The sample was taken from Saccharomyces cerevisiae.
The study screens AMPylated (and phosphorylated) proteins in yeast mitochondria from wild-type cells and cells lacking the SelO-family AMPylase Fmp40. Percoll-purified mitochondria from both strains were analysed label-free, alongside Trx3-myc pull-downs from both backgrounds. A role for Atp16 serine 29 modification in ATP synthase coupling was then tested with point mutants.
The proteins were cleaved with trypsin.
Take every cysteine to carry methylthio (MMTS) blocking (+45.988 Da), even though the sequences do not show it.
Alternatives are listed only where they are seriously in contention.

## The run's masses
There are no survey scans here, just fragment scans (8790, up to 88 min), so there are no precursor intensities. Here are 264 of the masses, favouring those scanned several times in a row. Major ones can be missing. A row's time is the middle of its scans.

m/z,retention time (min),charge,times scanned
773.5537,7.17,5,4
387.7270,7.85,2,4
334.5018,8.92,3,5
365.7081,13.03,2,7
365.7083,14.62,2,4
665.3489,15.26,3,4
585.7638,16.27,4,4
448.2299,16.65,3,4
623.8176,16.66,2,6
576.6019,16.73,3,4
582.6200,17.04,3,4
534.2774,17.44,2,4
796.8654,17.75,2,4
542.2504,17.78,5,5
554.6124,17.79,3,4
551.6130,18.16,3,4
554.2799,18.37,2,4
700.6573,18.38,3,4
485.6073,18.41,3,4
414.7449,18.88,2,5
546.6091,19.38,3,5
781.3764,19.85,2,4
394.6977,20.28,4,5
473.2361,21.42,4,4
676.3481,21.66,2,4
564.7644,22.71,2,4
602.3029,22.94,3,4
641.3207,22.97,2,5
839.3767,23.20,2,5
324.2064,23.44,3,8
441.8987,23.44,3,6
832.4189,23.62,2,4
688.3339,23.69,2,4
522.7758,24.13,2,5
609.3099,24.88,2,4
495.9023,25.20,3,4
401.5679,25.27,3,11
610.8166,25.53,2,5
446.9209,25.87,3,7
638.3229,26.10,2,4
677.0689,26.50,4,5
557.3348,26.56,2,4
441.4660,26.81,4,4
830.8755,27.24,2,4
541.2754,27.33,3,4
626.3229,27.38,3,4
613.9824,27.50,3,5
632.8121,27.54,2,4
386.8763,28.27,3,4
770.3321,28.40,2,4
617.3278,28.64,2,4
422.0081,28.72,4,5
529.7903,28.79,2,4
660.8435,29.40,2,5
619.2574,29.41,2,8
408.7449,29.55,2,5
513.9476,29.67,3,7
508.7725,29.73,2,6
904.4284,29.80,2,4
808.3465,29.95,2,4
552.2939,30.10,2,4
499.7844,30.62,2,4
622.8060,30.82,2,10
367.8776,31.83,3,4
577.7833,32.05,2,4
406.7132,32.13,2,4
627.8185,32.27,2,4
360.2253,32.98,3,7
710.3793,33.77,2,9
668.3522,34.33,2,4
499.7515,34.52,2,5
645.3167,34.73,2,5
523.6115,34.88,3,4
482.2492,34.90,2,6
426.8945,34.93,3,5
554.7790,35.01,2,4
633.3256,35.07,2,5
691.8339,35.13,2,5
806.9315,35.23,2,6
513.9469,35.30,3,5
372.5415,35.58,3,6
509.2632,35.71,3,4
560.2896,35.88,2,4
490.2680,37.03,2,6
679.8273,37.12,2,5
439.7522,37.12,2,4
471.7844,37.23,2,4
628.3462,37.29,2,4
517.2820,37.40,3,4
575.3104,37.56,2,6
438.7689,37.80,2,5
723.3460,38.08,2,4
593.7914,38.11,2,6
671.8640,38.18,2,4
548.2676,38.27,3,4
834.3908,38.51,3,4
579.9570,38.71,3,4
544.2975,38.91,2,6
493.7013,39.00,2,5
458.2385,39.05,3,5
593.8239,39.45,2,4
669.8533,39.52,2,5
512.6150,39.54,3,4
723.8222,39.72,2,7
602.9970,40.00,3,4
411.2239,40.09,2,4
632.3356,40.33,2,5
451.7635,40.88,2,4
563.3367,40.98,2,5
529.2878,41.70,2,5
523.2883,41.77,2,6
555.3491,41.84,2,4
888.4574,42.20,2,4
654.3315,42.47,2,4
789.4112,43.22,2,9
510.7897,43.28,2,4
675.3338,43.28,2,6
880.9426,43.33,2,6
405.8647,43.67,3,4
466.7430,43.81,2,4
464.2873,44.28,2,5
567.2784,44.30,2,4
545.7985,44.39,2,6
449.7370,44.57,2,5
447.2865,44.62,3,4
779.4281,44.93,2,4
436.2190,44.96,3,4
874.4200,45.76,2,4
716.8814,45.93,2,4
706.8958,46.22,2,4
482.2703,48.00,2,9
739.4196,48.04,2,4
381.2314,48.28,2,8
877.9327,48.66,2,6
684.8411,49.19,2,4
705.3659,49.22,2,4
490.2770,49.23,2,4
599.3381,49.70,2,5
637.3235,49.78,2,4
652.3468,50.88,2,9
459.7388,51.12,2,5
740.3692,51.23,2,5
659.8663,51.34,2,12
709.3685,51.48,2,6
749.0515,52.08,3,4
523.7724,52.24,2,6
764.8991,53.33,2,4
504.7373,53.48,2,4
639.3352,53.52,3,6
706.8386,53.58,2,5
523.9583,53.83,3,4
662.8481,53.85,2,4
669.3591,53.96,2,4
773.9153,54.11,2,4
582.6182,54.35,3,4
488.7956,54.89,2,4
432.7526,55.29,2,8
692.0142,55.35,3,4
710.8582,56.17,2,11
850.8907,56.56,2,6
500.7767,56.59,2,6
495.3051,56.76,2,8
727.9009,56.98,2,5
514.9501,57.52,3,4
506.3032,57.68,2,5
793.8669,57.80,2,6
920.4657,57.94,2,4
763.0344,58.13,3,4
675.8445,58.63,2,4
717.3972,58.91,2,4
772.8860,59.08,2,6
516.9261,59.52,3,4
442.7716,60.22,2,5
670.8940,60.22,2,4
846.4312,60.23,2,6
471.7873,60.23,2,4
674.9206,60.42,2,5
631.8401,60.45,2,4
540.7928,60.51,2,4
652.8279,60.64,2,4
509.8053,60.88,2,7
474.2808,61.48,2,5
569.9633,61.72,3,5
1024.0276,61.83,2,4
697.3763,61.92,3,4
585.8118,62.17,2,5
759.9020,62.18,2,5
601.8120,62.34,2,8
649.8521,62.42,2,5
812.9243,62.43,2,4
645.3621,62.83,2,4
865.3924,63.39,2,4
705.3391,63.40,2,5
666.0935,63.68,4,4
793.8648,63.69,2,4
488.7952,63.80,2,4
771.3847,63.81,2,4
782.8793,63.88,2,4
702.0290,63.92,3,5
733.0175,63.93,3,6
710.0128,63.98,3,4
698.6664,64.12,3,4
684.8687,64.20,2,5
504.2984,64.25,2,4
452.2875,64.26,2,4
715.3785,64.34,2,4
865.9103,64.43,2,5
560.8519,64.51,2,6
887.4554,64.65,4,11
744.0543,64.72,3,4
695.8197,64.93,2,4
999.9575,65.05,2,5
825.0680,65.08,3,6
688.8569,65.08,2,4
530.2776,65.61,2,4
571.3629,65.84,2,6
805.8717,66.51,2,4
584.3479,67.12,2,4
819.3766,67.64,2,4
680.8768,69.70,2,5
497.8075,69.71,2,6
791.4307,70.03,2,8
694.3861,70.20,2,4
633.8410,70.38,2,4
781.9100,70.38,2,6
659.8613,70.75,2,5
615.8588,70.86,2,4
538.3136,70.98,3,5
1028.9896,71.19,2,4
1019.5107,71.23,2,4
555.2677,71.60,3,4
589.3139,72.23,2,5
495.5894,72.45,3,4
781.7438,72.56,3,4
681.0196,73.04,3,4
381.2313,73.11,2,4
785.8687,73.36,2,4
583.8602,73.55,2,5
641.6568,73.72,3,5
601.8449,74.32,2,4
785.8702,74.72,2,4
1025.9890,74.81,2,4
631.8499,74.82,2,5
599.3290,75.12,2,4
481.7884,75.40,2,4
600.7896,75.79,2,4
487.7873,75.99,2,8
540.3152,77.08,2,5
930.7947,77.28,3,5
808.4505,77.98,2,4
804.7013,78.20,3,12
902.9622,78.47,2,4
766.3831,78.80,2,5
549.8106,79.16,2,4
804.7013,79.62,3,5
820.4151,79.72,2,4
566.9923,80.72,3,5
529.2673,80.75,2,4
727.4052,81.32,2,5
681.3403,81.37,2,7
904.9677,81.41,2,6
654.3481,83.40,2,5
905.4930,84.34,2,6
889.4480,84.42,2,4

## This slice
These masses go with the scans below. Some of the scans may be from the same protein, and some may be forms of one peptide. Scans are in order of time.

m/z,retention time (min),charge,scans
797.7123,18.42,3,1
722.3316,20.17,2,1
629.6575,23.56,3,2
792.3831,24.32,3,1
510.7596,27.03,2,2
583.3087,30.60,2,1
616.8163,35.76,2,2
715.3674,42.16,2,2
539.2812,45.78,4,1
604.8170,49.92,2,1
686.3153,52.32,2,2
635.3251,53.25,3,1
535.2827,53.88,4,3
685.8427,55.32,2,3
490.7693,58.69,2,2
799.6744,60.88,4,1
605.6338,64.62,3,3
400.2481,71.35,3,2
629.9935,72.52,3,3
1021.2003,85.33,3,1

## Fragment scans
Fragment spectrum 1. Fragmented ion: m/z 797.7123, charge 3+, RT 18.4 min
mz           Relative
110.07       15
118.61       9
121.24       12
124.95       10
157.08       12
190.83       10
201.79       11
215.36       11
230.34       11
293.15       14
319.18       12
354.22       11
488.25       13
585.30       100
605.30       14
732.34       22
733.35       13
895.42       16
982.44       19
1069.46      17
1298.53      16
Assignment: IPQKPGGVSGTANDSSYM(+15.99)PPESR
Reliability: strong
Source protein: Mitochondrial inner membrane protein SHH4 (SHH4, Q06236)
Ion assignments: 488.25: y4; 585.30: y5; 293.15: y5++; 732.34: y6; 895.42: y7; 982.44: y8; 1069.46: y9; 1298.53: y11; 354.22: internal-PQK

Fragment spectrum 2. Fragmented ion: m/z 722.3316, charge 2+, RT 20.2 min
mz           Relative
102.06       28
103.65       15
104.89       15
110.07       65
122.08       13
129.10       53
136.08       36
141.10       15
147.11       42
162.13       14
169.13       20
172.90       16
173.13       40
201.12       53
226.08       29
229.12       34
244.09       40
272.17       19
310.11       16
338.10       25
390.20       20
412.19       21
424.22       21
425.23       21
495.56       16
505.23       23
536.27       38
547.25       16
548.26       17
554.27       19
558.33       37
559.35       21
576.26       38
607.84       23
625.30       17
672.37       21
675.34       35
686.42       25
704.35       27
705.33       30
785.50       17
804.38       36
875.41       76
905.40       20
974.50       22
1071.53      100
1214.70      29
Assignment: ENEPVAEVADENK
Reliability: very strong
Source protein: Chitin biosynthesis protein CHS5 (CHS5, Q12114)
Ion assignments: 147.11: y1; 390.20: y3; 505.23: y4; 576.26: y5; 675.34: y6; 804.38: y7; 875.41: y8; 1071.53: y10; 536.27: y10++; 244.09: b2; 129.10: y1-H2O; 226.08: b2-H2O; 102.06: a1

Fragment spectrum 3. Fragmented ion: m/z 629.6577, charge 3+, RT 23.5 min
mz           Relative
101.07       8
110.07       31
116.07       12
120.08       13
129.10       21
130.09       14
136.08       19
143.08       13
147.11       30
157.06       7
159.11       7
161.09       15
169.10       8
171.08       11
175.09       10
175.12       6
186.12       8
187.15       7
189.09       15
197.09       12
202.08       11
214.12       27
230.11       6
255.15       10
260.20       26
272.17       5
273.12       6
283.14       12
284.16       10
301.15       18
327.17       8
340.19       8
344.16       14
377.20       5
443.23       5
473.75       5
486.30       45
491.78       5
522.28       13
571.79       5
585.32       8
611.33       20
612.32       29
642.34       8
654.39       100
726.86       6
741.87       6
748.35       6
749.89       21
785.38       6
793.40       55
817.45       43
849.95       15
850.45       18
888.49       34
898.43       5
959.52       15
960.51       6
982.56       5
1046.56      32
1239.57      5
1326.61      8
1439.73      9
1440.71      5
Assignment: STLSSQNGNRPQLEDIK
Reliability: strong
Source protein: Protein arginine methyltransferase NDUFAF7 homolog, mitochondrial (YKL162C, P36052)
Ion assignments: 147.11: y1; 260.20: y2; 585.32: y10++; 642.34: y11++; 749.89: y13++; 793.40: y14++; 849.95: y15++; 189.09: b2; 129.10: y1-H2O; 130.09: y1-NH3; 171.08: b2-H2O; 284.16: b3-H2O; 161.09: a2; 101.07: Imm-Q; 850.45: y15++ isotope

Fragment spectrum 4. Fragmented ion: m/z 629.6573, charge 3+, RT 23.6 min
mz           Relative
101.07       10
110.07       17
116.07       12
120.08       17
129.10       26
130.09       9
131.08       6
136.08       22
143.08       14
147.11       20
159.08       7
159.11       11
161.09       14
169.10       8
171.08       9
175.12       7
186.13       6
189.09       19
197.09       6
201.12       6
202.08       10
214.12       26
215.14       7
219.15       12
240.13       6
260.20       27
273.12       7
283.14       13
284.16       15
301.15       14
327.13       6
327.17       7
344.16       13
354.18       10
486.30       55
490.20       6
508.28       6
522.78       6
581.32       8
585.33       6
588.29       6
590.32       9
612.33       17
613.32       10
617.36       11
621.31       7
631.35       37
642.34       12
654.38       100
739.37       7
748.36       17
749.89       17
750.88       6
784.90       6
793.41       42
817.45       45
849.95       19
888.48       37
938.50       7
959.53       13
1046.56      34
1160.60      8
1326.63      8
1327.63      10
Same precursor as scan 3 and at about the same time. Recurring here: scan 3's b2, y1, y2, y10++, y11++, y13++, y14++ and y15++.
Assignment: STLSSQNGNRPQLEDIK
Reliability: very strong
Source protein: Protein arginine methyltransferase NDUFAF7 homolog, mitochondrial (YKL162C, P36052)
Ion assignments: 147.11: y1; 260.20: y2; 585.33: y10++; 642.34: y11++; 749.89: y13++; 793.41: y14++; 849.95: y15++; 189.09: b2; 129.10: y1-H2O; 130.09: y1-NH3; 784.90: y14-NH3++; 171.08: b2-H2O; 284.16: b3-H2O; 748.36: b14-NH3++; 161.09: a2; 101.07: Imm-Q

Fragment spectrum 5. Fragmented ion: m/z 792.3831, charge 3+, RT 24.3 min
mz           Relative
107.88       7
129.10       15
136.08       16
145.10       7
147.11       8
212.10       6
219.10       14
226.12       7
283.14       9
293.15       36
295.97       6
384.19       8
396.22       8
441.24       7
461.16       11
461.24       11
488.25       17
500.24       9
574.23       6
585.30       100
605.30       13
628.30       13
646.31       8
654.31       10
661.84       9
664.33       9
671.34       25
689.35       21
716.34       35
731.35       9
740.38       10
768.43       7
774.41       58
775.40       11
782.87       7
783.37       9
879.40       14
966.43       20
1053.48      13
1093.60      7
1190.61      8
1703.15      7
Relative to scan 1, this peptide measures about 15.99 Da lighter. Recurring here: scan 1's y4, y5 and y5++. Moved by the same mass: scan 1's y6 to 716.34, y8 to 966.43, y9 to 1053.48.
Assignment: IPQKPGGVSGTANDSSYMPPESR
Reliability: strong
Source protein: Mitochondrial inner membrane protein SHH4 (SHH4, Q06236)
Ion assignments: 488.25: y4; 585.30: y5; 293.15: y5++; 716.34: y6; 879.40: y7; 966.43: y8; 1053.48: y9; 1093.60: b12; 661.84: b14++; 1190.61: b13-NH3; 212.10: internal-PGG; 226.12: internal-PQ; 136.08: Imm-Y

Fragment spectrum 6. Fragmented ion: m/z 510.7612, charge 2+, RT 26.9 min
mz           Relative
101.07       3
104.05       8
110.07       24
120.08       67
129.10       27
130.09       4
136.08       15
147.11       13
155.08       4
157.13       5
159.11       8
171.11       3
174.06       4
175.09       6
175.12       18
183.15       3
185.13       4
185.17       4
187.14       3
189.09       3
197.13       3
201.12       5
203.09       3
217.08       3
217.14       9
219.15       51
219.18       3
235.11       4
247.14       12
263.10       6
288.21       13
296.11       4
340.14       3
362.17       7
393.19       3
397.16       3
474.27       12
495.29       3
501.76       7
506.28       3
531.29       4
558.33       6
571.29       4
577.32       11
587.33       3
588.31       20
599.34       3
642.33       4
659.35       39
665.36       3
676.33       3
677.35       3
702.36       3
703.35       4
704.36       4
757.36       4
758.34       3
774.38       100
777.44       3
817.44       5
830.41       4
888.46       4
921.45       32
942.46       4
Assignment: VFDANGELR
Reliability: very strong
Source protein: Protein adenylyltransferase SelO, mitochondrial (FMP40, Q08968)
Ion assignments: 175.12: y1; 288.21: y2; 474.27: y4; 588.31: y5; 659.35: y6; 774.38: y7; 921.45: y8; 247.14: b2; 362.17: b3; 571.29: y5-NH3; 642.33: y6-NH3; 757.36: y7-NH3; 219.15: a2; 501.76: precursor-H2O++; 235.11: internal-FD-CO; 263.10: internal-FD; 120.08: Imm-F

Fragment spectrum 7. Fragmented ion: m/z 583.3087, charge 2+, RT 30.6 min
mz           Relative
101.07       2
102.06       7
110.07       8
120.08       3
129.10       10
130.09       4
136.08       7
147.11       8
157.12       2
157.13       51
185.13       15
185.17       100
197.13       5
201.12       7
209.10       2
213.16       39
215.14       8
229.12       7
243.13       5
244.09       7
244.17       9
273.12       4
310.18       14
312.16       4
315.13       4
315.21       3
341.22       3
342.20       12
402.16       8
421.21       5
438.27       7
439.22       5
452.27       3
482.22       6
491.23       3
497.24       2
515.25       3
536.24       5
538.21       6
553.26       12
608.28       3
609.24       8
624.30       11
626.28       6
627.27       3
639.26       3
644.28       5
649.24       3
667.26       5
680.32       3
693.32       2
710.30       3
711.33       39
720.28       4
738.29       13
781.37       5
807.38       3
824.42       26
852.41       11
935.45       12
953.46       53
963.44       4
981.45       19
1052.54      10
Assignment: LVELSANEYK
Reliability: very strong
Source protein: Protein adenylyltransferase SelO, mitochondrial (FMP40, Q08968)
Ion assignments: 147.11: y1; 310.18: y2; 439.22: y3; 553.26: y4; 624.30: y5; 711.33: y6; 824.42: y7; 953.46: y8; 1052.54: y9; 213.16: b2; 342.20: b3; 129.10: y1-H2O; 130.09: y1-NH3; 421.21: y3-H2O; 536.24: y4-NH3; 935.45: y8-H2O; 185.17: a2; 201.12: internal-LS; 215.14: internal-EL-CO; 229.12: internal-VE; 243.13: internal-EL; 244.09: internal-NE; 273.12: internal-SAN; 315.13: internal-ANE; 402.16: internal-SANE; 102.06: Imm-E; 136.08: Imm-Y

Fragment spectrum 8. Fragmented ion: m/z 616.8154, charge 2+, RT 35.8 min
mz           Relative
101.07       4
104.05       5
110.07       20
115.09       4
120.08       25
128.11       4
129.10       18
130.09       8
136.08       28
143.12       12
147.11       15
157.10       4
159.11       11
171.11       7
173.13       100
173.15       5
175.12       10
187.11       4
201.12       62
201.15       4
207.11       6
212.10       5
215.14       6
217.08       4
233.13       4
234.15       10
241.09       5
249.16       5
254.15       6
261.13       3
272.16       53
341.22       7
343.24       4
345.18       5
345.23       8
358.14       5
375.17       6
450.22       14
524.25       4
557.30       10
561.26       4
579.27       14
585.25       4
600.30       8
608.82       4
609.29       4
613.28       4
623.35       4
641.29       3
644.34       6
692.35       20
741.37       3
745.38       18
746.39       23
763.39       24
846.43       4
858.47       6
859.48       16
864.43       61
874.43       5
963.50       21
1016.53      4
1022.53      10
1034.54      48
Assignment: NPYLTSPDGLR
Reliability: strong
Source protein: Mitochondrial intermediate peptidase (OCT1, P35999)
Ion assignments: 175.12: y1; 345.23: y3; 557.30: y5; 644.34: y6; 745.38: y7; 858.47: y8; 212.10: b2; 375.17: b3; 358.14: b3-NH3; 136.08: Imm-Y

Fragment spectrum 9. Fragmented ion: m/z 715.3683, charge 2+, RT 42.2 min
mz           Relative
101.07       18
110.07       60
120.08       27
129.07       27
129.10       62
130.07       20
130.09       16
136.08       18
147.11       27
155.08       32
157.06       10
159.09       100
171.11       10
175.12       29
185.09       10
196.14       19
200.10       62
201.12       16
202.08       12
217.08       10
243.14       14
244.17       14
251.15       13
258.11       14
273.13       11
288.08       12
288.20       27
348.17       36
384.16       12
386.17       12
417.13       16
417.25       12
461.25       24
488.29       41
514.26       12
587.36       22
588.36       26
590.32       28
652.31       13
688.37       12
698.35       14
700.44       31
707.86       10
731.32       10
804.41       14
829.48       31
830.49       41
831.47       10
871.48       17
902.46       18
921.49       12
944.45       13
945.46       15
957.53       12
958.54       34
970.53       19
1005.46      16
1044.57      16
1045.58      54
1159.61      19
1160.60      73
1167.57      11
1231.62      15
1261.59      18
Assignment: no peptide assigned

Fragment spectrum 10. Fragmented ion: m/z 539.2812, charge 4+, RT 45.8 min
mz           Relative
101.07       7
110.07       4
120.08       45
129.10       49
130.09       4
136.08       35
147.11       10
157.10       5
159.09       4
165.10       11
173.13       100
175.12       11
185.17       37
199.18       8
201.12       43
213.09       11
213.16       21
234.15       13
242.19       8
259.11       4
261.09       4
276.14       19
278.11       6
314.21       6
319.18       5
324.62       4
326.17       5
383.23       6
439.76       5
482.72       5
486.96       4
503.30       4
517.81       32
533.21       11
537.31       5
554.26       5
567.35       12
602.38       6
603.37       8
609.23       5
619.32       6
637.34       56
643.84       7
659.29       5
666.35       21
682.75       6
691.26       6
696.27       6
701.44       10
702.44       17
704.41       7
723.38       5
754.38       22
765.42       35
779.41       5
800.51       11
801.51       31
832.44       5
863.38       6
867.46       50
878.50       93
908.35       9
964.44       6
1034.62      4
Assignment: FGM(+15.99)QESPDLVGVLKPHIDR
Reliability: very strong
Source protein: Reticulon-like protein 2 (RTN2, Q12443)
Ion assignments: 175.12: y1; 637.34: y5; 319.18: y5++; 383.23: y6++; 439.76: y7++; 1034.62: y9; 517.81: y9++; 567.35: y10++; 486.96: y13+++; 609.23: b5; 696.27: b6; 908.35: b8; 326.17: internal-PDL; 101.07: Imm-Q; 110.07: Imm-H; 120.08: Imm-F
Probably co-isolated: TVLVENYLK, charge 2, m/z 539.81; its peaks: 147.11: y1; 201.12: b2; 314.21: b3; 537.31: y4; 666.35: y5; 765.42: y6; 878.50: y7

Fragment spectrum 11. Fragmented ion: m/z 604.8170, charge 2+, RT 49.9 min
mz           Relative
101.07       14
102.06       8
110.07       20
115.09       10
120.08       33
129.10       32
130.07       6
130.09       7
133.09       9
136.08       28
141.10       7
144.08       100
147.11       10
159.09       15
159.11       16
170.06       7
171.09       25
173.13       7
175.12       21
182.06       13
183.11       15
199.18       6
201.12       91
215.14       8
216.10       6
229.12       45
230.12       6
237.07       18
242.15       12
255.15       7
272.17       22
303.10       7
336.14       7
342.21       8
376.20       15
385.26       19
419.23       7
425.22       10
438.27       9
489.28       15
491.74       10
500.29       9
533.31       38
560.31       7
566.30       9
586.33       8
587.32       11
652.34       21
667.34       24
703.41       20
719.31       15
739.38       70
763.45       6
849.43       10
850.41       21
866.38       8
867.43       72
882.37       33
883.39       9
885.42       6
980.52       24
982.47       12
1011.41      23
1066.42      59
Assignment: DIIQSYISNR
Reliability: very strong
Source protein: Exocyst complex component SEC10 (SEC10, Q06245)
Ion assignments: 175.12: y1; 376.20: y3; 489.28: y4; 652.34: y5; 739.38: y6; 867.43: y7; 980.52: y8; 229.12: b2; 342.21: b3; 849.43: y7-H2O; 850.41: y7-NH3; 425.22: y7-H2O++; 201.12: a2; 101.07: Imm-Q; 136.08: Imm-Y

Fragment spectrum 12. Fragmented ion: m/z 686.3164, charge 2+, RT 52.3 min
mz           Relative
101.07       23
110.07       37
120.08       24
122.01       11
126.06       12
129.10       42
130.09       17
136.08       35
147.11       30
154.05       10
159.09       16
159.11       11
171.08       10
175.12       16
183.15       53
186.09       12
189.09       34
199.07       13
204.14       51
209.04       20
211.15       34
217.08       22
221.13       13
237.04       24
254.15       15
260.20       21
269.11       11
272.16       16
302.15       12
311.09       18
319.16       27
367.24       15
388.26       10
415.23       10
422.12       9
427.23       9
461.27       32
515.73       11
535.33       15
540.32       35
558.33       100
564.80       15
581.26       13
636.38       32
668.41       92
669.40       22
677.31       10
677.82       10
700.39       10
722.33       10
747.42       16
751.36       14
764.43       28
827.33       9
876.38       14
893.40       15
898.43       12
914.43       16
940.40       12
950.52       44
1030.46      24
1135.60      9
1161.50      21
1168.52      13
Assignment: CSGQWQTFQLK
Reliability: very strong
Source protein: Protein adenylyltransferase SelO, mitochondrial (FMP40, Q08968)
Ion assignments: 147.11: y1; 260.20: y2; 388.26: y3; 535.33: y4; 636.38: y5; 764.43: y6; 950.52: y7; 1135.60: y9; 237.04: b2; 422.12: b4; 129.10: y1-H2O; 130.09: y1-NH3; 122.01: a1; 209.04: a2; 677.31: precursor-H2O++; 101.07: Imm-Q; 120.08: Imm-F; 159.09: Imm-W; 677.82: precursor-H2O++ isotope

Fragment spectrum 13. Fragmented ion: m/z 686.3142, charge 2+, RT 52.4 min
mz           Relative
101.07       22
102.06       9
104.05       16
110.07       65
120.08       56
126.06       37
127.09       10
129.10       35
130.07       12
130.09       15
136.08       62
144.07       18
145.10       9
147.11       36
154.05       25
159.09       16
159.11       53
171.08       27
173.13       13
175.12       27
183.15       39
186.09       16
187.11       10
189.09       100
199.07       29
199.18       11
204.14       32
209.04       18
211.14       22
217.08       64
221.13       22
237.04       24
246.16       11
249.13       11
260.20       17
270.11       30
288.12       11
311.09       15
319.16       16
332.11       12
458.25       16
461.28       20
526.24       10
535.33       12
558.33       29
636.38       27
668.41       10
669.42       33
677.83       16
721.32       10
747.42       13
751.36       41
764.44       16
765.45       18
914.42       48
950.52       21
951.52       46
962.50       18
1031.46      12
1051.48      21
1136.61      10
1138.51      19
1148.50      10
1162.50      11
Same precursor as scan 12 and at about the same time. Recurring here: that scan's b2, y1, y2, y4, y5 and y7.
Assignment: CSGQWQTFQLK
Reliability: very strong
Source protein: Protein adenylyltransferase SelO, mitochondrial (FMP40, Q08968)
Ion assignments: 147.11: y1; 260.20: y2; 535.33: y4; 636.38: y5; 950.52: y7; 237.04: b2; 129.10: y1-H2O; 130.09: y1-NH3; 209.04: a2; 101.07: Imm-Q; 120.08: Imm-F; 159.09: Imm-W

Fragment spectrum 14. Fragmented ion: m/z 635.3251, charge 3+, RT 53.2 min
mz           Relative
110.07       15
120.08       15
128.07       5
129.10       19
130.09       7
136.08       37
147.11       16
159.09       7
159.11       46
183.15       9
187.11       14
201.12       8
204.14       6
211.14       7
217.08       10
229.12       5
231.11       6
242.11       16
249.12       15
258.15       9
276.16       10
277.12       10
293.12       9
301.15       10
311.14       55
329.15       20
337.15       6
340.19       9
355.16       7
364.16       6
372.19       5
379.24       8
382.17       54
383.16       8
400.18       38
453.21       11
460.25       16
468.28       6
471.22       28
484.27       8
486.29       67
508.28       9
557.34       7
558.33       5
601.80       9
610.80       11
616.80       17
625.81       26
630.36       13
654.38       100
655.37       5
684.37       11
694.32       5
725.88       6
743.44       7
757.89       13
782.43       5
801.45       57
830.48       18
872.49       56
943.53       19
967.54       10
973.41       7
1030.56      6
Assignment: EFIM(+15.99)SEALHSIGIPSTR
Reliability: strong
Source protein: Protein adenylyltransferase SelO, mitochondrial (FMP40, Q08968)
Ion assignments: 460.25: y4; 630.36: y6; 743.44: y7; 830.48: y8; 967.54: y9; 484.27: y9++; 684.37: y13++; 757.89: y14++; 277.12: b2; 372.19: b3-H2O; 249.12: a2; 110.07: Imm-H; 120.08: Imm-F

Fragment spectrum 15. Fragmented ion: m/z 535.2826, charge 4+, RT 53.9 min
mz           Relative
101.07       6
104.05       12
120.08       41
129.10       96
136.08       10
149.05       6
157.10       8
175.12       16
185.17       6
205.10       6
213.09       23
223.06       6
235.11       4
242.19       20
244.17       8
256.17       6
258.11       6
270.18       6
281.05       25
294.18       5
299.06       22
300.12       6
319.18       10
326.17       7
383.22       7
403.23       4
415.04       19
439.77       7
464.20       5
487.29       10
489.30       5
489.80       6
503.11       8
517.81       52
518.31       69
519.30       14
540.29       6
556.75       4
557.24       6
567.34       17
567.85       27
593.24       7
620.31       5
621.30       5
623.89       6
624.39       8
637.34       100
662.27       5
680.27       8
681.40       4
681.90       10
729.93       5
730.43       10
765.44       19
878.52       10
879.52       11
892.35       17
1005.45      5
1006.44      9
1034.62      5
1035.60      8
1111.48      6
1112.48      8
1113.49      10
Against scan 10, this peptide measures about 15.99 Da lighter. Recurring here: that scan's y1, y5, y5++, y6++, y7++, y9, y9++ and y10++. Moved by the same mass: scan 10's b5 to 593.24, b6 to 680.27, b8 to 892.35.
Assignment: FGMQESPDLVGVLKPHIDR
Reliability: very strong
Source protein: Reticulon-like protein 2 (RTN2, Q12443)
Ion assignments: 175.12: y1; 403.23: y3; 540.29: y4; 637.34: y5; 319.18: y5++; 765.44: y6; 383.22: y6++; 878.52: y7; 439.77: y7++; 489.30: y8++; 1034.62: y9; 517.81: y9++; 567.34: y10++; 623.89: y11++; 681.40: y12++; 729.93: y13++; 205.10: b2; 464.20: b4; 593.24: b5; 680.27: b6; 892.35: b8; 1005.45: b9; 662.27: b6-H2O; 129.10: internal-VG-CO; 157.10: internal-VG; 213.09: internal-PD; 242.19: internal-LK; 256.17: internal-VGV; 258.11: internal-QE; 270.18: internal-LVG; 300.12: internal-SPD; 326.17: internal-PDL; 101.07: Imm-Q; 104.05: Imm-M; 120.08: Imm-F; 489.80: y8++ isotope; 624.39: y11++ isotope; 879.52: y7 isotope

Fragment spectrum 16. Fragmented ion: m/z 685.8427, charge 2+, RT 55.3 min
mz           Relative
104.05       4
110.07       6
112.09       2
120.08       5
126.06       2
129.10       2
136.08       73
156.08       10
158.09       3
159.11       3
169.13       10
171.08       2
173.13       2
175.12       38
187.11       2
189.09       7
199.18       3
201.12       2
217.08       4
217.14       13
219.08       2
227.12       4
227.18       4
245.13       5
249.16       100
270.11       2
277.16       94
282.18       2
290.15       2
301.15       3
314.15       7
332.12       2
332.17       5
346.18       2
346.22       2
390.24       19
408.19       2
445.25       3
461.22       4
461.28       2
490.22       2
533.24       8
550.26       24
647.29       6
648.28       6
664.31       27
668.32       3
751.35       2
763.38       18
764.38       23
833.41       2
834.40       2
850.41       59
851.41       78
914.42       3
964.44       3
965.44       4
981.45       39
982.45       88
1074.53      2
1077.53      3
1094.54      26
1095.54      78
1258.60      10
Assignment: LYLMSVNPYDR
Reliability: very strong
Source protein: Protein adenylyltransferase SelO, mitochondrial (FMP40, Q08968)
Ion assignments: 175.12: y1; 290.15: y2; 550.26: y4; 664.31: y5; 763.38: y6; 850.41: y7; 981.45: y8; 1094.54: y9; 277.16: b2; 390.24: b3; 158.09: y1-NH3; 533.24: y4-NH3; 249.16: a2; 159.11: internal-SV-CO; 187.11: internal-SV; 217.14: internal-LM-CO; 219.08: internal-MS; 245.13: internal-LM; 301.15: internal-SVN; 332.17: internal-LMS; 408.19: internal-YLM; 104.05: Imm-M; 112.09: Imm-R-NH3; 136.08: Imm-Y

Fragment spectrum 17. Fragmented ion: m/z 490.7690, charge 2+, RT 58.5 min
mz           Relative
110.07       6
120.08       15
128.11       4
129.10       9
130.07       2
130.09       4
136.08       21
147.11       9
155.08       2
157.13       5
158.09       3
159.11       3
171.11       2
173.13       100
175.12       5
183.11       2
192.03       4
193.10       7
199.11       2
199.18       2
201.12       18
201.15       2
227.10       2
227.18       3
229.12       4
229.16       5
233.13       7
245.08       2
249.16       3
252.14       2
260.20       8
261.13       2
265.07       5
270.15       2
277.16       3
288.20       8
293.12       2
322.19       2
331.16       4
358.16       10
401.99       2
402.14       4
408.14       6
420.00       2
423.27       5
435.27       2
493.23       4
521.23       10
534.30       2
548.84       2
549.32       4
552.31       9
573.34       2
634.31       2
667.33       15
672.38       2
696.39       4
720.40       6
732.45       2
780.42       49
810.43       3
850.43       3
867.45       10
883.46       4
Assignment: LGNFNLFR
Reliability: strong
Competing matches: SILDEYLK - very weak
Source protein: Protein adenylyltransferase SelO, mitochondrial (FMP40, Q08968)
Ion assignments for the leading candidate: 175.12: y1; 322.19: y2; 435.27: y3; 549.32: y4; 696.39: y5; 810.43: y6; 867.45: y7; 171.11: b2; 158.09: y1-NH3; 850.43: y7-NH3; 120.08: Imm-F

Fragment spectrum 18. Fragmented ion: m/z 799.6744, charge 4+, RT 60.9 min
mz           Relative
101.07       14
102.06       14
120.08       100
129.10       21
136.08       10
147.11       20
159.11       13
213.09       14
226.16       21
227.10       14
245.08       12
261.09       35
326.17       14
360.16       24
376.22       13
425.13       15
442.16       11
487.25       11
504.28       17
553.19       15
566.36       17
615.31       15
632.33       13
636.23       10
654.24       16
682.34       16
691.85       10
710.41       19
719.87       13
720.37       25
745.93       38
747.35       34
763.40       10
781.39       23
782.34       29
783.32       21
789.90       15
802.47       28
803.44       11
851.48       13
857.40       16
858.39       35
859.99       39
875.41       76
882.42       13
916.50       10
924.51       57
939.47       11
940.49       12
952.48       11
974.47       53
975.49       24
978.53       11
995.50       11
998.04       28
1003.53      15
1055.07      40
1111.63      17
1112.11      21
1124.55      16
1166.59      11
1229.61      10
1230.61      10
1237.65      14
Assignment: KPHYKPLLLSQNALDEFNLVQDQDLEK
Reliability: very strong
Source protein: Protein adenylyltransferase SelO, mitochondrial (FMP40, Q08968)
Ion assignments: 147.11: y1; 504.28: y4; 632.33: y5; 747.35: y6; 875.41: y7; 974.47: y8; 1166.59: y20++; 226.16: b2; 376.22: b6++; 710.41: b12++; 745.93: b13++; 802.47: b14++; 859.99: b15++; 924.51: b16++; 998.04: b17++; 1055.07: b18++; 129.10: y1-H2O; 615.31: y5-NH3; 857.40: y7-H2O; 858.39: y7-NH3; 851.48: b15-NH3++; 245.08: internal-DE; 101.07: Imm-Q; 102.06: Imm-E; 120.08: Imm-F; 136.08: Imm-Y

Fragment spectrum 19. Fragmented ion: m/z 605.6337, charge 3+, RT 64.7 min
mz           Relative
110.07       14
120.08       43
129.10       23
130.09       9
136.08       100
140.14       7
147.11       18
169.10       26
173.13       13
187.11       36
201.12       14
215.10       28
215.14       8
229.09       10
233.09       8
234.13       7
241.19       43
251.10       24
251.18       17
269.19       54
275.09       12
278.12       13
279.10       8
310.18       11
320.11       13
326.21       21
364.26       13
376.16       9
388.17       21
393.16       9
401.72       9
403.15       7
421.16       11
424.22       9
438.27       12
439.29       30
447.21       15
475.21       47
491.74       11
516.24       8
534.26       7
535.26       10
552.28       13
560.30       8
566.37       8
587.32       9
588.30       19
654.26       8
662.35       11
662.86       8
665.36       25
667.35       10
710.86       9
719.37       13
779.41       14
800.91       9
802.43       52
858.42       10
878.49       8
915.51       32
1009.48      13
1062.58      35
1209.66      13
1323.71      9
Assignment: VDYNNFFIHLQNYK
Reliability: very strong
Source protein: Protein adenylyltransferase SelO, mitochondrial (FMP40, Q08968)
Ion assignments: 147.11: y1; 310.18: y2; 424.22: y3; 552.28: y4; 665.36: y5; 802.43: y6; 401.72: y6++; 915.51: y7; 1062.58: y8; 1209.66: y9; 1323.71: y10; 662.35: y10++; 719.37: y11++; 800.91: y12++; 858.42: y13++; 215.10: b2; 129.10: y1-H2O; 130.09: y1-NH3; 535.26: y4-NH3; 710.86: y11-NH3++; 187.11: a2; 229.09: internal-NN; 251.10: internal-DY-CO; 278.12: internal-YN; 279.10: internal-DY; 376.16: internal-NNF; 110.07: Imm-H; 120.08: Imm-F; 136.08: Imm-Y

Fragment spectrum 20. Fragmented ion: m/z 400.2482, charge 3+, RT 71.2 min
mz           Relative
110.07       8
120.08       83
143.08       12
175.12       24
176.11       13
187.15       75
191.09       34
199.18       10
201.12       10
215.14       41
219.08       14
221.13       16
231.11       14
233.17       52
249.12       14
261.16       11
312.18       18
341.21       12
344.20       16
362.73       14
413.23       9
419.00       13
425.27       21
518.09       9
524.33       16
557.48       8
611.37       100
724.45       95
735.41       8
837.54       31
Assignment: IFTLLSVLHR
Reliability: very strong
Source protein: Peroxisomal long-chain fatty acid import protein 2 (PXA1, P41909)
Ion assignments: 175.12: y1; 312.18: y2; 425.27: y3; 524.33: y4; 611.37: y5; 724.45: y6; 362.73: y6++; 837.54: y7; 261.16: b2; 344.20: b3-H2O; 233.17: a2; 187.15: internal-TL-CO; 201.12: internal-LS; 215.14: internal-TL; 221.13: internal-FT-CO; 231.11: internal-FT-H2O; 249.12: internal-FT; 110.07: Imm-H; 120.08: Imm-F

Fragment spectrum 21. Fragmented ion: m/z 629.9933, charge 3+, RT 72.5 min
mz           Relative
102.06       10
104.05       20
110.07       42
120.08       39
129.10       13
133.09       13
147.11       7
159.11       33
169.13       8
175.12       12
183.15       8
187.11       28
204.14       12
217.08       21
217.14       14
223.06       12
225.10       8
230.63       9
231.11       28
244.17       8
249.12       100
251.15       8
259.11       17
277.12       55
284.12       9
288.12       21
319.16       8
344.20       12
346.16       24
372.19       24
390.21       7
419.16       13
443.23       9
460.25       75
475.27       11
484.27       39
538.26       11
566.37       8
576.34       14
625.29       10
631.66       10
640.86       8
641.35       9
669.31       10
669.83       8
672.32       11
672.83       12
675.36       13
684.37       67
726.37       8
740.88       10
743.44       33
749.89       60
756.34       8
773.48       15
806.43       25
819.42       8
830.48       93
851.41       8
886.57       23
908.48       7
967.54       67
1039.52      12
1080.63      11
Relative to scan 14, the neutral mass is about 16.00 Da lighter. The peaks in common include scan 14's b2, y4, y7, y8, y9, y9++ and y13++. Shifted by that mass, divided by the ion's charge: scan 14's y14++ to 749.89.
Assignment: EFIMSEALHSIGIPSTR
Reliability: very strong
Source protein: Protein adenylyltransferase SelO, mitochondrial (FMP40, Q08968)
Ion assignments: 175.12: y1; 460.25: y4; 230.63: y4++; 743.44: y7; 830.48: y8; 967.54: y9; 484.27: y9++; 1080.63: y10; 576.34: y11++; 640.86: y12++; 684.37: y13++; 749.89: y14++; 806.43: y15++; 277.12: b2; 390.21: b3; 443.23: y4-NH3; 475.27: y9-H2O++; 675.36: y13-H2O++; 740.88: y14-H2O++; 259.11: b2-H2O; 372.19: b3-H2O; 102.06: a1; 249.12: a2; 217.08: internal-SE; 225.10: internal-HS; 251.15: internal-LH; 288.12: internal-SEA; 419.16: internal-MSEA; 104.05: Imm-M; 110.07: Imm-H; 120.08: Imm-F

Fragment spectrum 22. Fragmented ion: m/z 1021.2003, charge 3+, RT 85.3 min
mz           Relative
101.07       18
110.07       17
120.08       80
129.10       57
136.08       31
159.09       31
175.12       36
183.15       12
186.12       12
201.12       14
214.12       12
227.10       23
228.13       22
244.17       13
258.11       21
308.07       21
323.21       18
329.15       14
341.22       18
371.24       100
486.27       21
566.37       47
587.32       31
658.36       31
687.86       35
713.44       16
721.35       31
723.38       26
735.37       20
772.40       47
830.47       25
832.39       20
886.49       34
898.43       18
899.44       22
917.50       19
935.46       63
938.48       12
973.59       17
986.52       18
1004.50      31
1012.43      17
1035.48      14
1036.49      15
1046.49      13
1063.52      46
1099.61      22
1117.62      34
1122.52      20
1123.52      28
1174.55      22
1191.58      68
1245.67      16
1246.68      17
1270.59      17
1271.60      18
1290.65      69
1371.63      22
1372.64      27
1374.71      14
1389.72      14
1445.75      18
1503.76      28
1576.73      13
Assignment: KLTADTSLSSIQEAINVVQQYNATDPVR
Reliability: very strong
Source protein: Protein adenylyltransferase SelO, mitochondrial (FMP40, Q08968)
Ion assignments: 175.12: y1; 371.24: y3; 186.12: y3++; 486.27: y4; 587.32: y5; 658.36: y6; 772.40: y7; 935.46: y8; 1063.52: y9; 1191.58: y10; 1290.65: y11; 1389.72: y12; 1503.76: y13; 830.47: b8; 917.50: b9; 1117.62: b11; 1245.67: b12; 1374.71: b13; 687.86: b13++; 1445.75: b14; 723.38: b14++; 886.49: b17++; 1046.49: y9-NH3; 1174.55: y10-NH3; 986.52: b10-H2O; 1099.61: b11-H2O; 201.12: internal-SL; 214.12: internal-NV; 228.13: internal-IN; 258.11: internal-QE; 329.15: internal-QEA; 101.07: Imm-Q; 136.08: Imm-Y; 1246.68: b12 isotope

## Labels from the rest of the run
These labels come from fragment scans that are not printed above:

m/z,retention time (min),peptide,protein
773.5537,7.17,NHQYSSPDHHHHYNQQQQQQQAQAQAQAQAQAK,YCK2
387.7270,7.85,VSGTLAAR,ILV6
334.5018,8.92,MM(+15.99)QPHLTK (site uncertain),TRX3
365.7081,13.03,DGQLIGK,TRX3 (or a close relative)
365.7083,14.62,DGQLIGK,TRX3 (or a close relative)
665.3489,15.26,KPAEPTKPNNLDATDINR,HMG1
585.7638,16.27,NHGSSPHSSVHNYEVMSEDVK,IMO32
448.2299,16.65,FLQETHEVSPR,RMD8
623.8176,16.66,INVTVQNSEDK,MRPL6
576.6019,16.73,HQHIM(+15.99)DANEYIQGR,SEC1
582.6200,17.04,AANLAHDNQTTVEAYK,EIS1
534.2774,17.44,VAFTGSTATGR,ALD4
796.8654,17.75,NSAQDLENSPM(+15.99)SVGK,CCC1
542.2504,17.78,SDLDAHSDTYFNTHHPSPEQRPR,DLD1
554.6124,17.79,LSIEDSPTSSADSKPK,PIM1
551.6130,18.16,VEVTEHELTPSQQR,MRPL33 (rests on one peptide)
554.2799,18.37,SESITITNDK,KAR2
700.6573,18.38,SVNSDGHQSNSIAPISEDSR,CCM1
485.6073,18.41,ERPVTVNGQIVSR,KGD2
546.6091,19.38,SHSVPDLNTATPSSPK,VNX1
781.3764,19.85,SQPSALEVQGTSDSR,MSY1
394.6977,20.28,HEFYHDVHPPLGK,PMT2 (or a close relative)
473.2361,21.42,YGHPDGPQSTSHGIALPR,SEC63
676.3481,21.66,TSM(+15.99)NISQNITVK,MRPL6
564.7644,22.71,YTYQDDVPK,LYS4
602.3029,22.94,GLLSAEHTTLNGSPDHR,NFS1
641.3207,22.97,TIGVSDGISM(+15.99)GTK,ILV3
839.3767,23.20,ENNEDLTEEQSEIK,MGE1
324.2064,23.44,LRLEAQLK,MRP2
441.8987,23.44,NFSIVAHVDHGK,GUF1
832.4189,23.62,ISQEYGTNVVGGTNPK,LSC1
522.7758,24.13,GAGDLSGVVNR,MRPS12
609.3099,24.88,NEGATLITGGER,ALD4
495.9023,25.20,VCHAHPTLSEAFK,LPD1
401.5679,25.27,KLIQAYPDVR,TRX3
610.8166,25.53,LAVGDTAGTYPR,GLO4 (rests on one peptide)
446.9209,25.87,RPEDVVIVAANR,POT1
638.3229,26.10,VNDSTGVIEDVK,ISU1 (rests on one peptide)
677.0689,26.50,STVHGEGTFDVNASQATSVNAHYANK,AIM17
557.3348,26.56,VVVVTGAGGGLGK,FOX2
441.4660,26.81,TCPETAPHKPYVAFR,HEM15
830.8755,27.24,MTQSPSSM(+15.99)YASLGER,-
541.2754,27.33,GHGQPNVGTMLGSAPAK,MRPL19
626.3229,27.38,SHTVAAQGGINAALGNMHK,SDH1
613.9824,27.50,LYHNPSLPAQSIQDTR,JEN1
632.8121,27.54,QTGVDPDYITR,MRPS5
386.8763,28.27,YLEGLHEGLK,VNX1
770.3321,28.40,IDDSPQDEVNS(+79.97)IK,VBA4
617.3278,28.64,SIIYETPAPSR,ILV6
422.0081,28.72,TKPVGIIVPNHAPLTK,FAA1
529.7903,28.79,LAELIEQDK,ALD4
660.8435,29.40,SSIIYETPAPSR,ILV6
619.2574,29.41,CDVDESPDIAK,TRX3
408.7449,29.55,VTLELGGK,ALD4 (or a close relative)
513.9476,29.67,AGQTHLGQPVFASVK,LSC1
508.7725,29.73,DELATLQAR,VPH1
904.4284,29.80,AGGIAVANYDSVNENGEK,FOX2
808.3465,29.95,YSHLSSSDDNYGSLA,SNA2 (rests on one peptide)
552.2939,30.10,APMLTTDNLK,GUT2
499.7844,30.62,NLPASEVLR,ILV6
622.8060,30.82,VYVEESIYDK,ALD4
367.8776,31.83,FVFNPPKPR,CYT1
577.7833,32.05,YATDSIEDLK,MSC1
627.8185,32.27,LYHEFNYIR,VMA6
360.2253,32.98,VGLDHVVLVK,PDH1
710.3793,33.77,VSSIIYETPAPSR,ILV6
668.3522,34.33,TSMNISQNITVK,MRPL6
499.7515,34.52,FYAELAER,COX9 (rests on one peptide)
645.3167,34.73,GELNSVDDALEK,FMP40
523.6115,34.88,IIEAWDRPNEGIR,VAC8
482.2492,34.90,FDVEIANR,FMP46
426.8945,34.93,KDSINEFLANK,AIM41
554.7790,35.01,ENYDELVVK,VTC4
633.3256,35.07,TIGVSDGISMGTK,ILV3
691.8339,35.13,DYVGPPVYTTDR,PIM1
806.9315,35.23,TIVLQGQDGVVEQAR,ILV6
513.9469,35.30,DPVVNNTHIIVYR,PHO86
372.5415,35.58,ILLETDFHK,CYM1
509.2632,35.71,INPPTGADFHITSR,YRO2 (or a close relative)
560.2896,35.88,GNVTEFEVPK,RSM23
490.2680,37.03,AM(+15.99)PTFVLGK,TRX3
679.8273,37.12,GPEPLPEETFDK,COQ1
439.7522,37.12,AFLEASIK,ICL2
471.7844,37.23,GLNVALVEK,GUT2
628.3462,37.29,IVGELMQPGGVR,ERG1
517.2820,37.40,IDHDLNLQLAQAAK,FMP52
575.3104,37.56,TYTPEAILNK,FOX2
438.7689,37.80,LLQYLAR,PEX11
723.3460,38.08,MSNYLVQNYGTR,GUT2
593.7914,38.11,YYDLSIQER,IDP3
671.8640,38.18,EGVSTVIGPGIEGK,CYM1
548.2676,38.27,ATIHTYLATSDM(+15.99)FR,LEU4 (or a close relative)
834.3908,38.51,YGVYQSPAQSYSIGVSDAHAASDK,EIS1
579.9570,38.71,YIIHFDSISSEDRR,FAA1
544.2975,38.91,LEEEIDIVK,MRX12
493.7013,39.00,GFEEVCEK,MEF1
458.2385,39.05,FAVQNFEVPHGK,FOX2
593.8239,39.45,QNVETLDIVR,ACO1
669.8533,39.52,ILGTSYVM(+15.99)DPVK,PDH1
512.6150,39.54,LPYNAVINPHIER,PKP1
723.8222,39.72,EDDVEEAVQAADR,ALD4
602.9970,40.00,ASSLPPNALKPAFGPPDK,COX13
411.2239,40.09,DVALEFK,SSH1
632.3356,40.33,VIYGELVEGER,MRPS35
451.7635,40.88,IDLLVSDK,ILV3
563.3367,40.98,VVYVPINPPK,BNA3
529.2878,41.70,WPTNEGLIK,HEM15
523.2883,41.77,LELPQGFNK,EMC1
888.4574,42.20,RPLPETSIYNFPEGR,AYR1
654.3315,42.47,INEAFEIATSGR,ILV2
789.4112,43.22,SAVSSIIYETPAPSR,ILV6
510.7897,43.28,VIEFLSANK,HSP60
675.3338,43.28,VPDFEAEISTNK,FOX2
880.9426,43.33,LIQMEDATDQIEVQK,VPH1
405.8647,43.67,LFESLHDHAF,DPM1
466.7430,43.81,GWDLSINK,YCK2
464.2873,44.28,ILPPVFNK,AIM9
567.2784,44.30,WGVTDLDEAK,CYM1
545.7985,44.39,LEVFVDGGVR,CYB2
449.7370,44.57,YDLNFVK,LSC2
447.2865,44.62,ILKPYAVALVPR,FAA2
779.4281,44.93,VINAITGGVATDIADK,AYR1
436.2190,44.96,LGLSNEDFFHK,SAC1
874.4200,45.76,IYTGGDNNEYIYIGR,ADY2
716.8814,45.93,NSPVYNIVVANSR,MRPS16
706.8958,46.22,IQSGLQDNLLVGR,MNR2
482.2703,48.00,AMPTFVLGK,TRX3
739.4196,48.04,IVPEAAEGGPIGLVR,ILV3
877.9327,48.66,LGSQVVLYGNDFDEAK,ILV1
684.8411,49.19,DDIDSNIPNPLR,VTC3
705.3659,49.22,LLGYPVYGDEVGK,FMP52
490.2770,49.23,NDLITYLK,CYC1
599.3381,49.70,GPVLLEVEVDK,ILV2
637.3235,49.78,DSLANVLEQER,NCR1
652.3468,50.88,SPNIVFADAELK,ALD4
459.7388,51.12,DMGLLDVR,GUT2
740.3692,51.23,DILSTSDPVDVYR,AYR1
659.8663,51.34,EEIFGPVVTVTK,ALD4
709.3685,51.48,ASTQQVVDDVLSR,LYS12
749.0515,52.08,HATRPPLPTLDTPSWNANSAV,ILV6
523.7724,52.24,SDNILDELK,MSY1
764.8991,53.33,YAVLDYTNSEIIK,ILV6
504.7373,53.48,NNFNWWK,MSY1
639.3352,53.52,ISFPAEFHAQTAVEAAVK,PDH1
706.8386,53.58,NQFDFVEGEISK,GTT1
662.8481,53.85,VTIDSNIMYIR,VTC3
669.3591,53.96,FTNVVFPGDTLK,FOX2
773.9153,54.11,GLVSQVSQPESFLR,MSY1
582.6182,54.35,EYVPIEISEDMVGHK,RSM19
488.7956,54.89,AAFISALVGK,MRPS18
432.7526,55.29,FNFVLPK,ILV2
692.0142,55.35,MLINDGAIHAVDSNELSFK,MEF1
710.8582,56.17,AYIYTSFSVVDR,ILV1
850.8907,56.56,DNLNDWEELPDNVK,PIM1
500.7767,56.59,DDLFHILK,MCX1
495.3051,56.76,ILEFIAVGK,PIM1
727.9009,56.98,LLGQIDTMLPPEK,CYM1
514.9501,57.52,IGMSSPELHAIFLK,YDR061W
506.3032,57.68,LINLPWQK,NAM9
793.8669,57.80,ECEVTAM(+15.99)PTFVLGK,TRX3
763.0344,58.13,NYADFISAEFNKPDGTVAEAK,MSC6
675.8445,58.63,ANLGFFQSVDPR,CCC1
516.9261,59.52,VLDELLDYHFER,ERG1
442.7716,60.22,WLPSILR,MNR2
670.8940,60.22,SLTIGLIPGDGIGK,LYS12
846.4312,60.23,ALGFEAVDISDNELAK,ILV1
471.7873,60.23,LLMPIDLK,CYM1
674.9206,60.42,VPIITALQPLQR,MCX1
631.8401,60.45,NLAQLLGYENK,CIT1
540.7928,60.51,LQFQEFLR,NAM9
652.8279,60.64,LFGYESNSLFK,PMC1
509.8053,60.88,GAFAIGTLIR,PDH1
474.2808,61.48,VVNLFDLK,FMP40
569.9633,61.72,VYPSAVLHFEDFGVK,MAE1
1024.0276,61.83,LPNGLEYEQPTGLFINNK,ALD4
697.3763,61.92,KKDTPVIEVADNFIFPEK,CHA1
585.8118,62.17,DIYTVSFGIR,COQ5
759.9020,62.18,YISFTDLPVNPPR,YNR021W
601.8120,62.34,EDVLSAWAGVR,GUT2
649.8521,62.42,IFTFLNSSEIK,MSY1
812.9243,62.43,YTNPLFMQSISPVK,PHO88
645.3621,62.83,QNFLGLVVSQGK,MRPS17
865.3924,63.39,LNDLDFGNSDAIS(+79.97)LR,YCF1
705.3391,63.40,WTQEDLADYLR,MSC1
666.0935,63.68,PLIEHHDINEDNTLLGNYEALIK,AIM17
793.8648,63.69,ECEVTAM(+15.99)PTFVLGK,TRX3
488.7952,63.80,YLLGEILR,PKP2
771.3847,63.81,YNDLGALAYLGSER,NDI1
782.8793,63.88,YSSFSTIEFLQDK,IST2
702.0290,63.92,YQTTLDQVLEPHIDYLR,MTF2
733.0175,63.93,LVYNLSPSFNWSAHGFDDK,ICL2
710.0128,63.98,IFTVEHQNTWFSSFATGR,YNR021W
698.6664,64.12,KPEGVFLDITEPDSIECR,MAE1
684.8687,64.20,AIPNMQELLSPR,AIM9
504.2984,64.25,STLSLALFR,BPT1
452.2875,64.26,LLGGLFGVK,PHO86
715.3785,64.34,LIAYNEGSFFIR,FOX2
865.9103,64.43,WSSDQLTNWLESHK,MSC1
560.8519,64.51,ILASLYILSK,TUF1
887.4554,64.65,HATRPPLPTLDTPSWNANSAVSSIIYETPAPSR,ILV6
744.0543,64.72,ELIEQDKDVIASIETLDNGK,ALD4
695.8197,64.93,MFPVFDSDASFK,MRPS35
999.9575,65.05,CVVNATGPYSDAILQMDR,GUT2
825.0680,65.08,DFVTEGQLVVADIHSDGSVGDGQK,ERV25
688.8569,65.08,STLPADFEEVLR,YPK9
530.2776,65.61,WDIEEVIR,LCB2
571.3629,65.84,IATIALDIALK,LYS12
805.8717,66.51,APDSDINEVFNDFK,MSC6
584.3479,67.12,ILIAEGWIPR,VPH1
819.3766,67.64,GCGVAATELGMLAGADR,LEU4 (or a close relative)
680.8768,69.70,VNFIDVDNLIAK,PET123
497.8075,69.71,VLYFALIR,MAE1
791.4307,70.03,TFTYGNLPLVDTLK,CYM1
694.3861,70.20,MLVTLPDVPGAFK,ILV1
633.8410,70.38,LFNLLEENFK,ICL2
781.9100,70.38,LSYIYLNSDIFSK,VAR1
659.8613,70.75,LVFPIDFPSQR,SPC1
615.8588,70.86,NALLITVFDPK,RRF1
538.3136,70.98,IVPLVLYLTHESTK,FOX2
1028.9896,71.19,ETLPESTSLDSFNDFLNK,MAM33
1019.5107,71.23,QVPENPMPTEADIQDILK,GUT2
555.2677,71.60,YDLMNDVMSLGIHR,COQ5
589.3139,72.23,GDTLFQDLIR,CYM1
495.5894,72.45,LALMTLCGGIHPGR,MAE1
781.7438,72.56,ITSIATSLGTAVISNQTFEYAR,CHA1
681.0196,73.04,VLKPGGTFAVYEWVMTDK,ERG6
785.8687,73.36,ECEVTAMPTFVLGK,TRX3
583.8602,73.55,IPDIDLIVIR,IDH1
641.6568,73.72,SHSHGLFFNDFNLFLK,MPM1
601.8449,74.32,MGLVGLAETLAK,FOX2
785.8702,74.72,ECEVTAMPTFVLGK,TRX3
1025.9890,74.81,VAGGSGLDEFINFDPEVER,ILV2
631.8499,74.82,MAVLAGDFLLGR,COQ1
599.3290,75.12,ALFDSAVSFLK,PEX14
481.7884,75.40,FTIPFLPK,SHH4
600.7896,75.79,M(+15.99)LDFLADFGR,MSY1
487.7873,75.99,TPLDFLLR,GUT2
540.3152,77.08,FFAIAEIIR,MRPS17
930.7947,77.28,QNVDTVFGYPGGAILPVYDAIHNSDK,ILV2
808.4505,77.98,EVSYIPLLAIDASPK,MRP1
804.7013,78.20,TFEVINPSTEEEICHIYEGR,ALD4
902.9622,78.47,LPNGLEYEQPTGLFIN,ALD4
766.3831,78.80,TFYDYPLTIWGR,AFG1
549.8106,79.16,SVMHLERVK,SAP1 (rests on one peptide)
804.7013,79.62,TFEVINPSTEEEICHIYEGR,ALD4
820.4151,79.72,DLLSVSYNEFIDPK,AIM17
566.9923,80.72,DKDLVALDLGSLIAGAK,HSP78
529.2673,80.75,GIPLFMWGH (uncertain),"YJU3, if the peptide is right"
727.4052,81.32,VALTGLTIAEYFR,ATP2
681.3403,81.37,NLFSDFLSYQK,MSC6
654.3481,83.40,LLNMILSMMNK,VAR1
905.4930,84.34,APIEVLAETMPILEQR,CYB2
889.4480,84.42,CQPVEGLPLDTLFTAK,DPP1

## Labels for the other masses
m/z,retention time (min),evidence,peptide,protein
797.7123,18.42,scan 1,IPQKPGGVSGTANDSSYM(+15.99)PPESR,SHH4
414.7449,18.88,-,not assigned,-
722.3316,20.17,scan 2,ENEPVAEVADENK,CHS5
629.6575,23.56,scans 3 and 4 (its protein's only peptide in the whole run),STLSSQNGNRPQLEDIK,YKL162C (rests on one peptide)
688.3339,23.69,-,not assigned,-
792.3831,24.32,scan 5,IPQKPGGVSGTANDSSYMPPESR,SHH4
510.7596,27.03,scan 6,VFDANGELR,FMP40
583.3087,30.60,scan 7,LVELSANEYK,FMP40
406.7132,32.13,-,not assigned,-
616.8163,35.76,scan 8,NPYLTSPDGLR,OCT1
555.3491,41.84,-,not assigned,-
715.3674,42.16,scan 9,not assigned,-
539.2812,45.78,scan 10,FGM(+15.99)QESPDLVGVLKPHIDR,RTN2
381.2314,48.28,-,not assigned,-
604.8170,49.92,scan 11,DIIQSYISNR,SEC10
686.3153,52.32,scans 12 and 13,CSGQWQTFQLK,FMP40
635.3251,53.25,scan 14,EFIM(+15.99)SEALHSIGIPSTR,FMP40
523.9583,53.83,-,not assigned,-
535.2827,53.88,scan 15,FGMQESPDLVGVLKPHIDR,RTN2
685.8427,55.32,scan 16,LYLMSVNPYDR,FMP40
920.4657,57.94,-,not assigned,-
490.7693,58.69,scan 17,LGNFNLFR,FMP40
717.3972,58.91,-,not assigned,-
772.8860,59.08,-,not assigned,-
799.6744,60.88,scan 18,KPHYKPLLLSQNALDEFNLVQDQDLEK,FMP40
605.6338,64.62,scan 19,VDYNNFFIHLQNYK,FMP40
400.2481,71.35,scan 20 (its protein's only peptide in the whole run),IFTLLSVLHR,PXA1 (rests on one peptide)
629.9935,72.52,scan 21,EFIMSEALHSIGIPSTR,FMP40
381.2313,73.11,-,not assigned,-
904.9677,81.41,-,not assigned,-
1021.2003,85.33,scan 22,KLTADTSLSSIQEAINVVQQYNATDPVR,FMP40

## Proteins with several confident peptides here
- Scans 6, 7, 12, 13, 14, 16, 17, 18, 19, 21 and 22: 9 peptides of Protein adenylyltransferase SelO, mitochondrial (FMP40, Q08968). These scans cover residues 22-49, 73-99, 146-156, 179-195, 228-235, 430-439, 499-512, 560-568 and 644-654 of its 688 residues.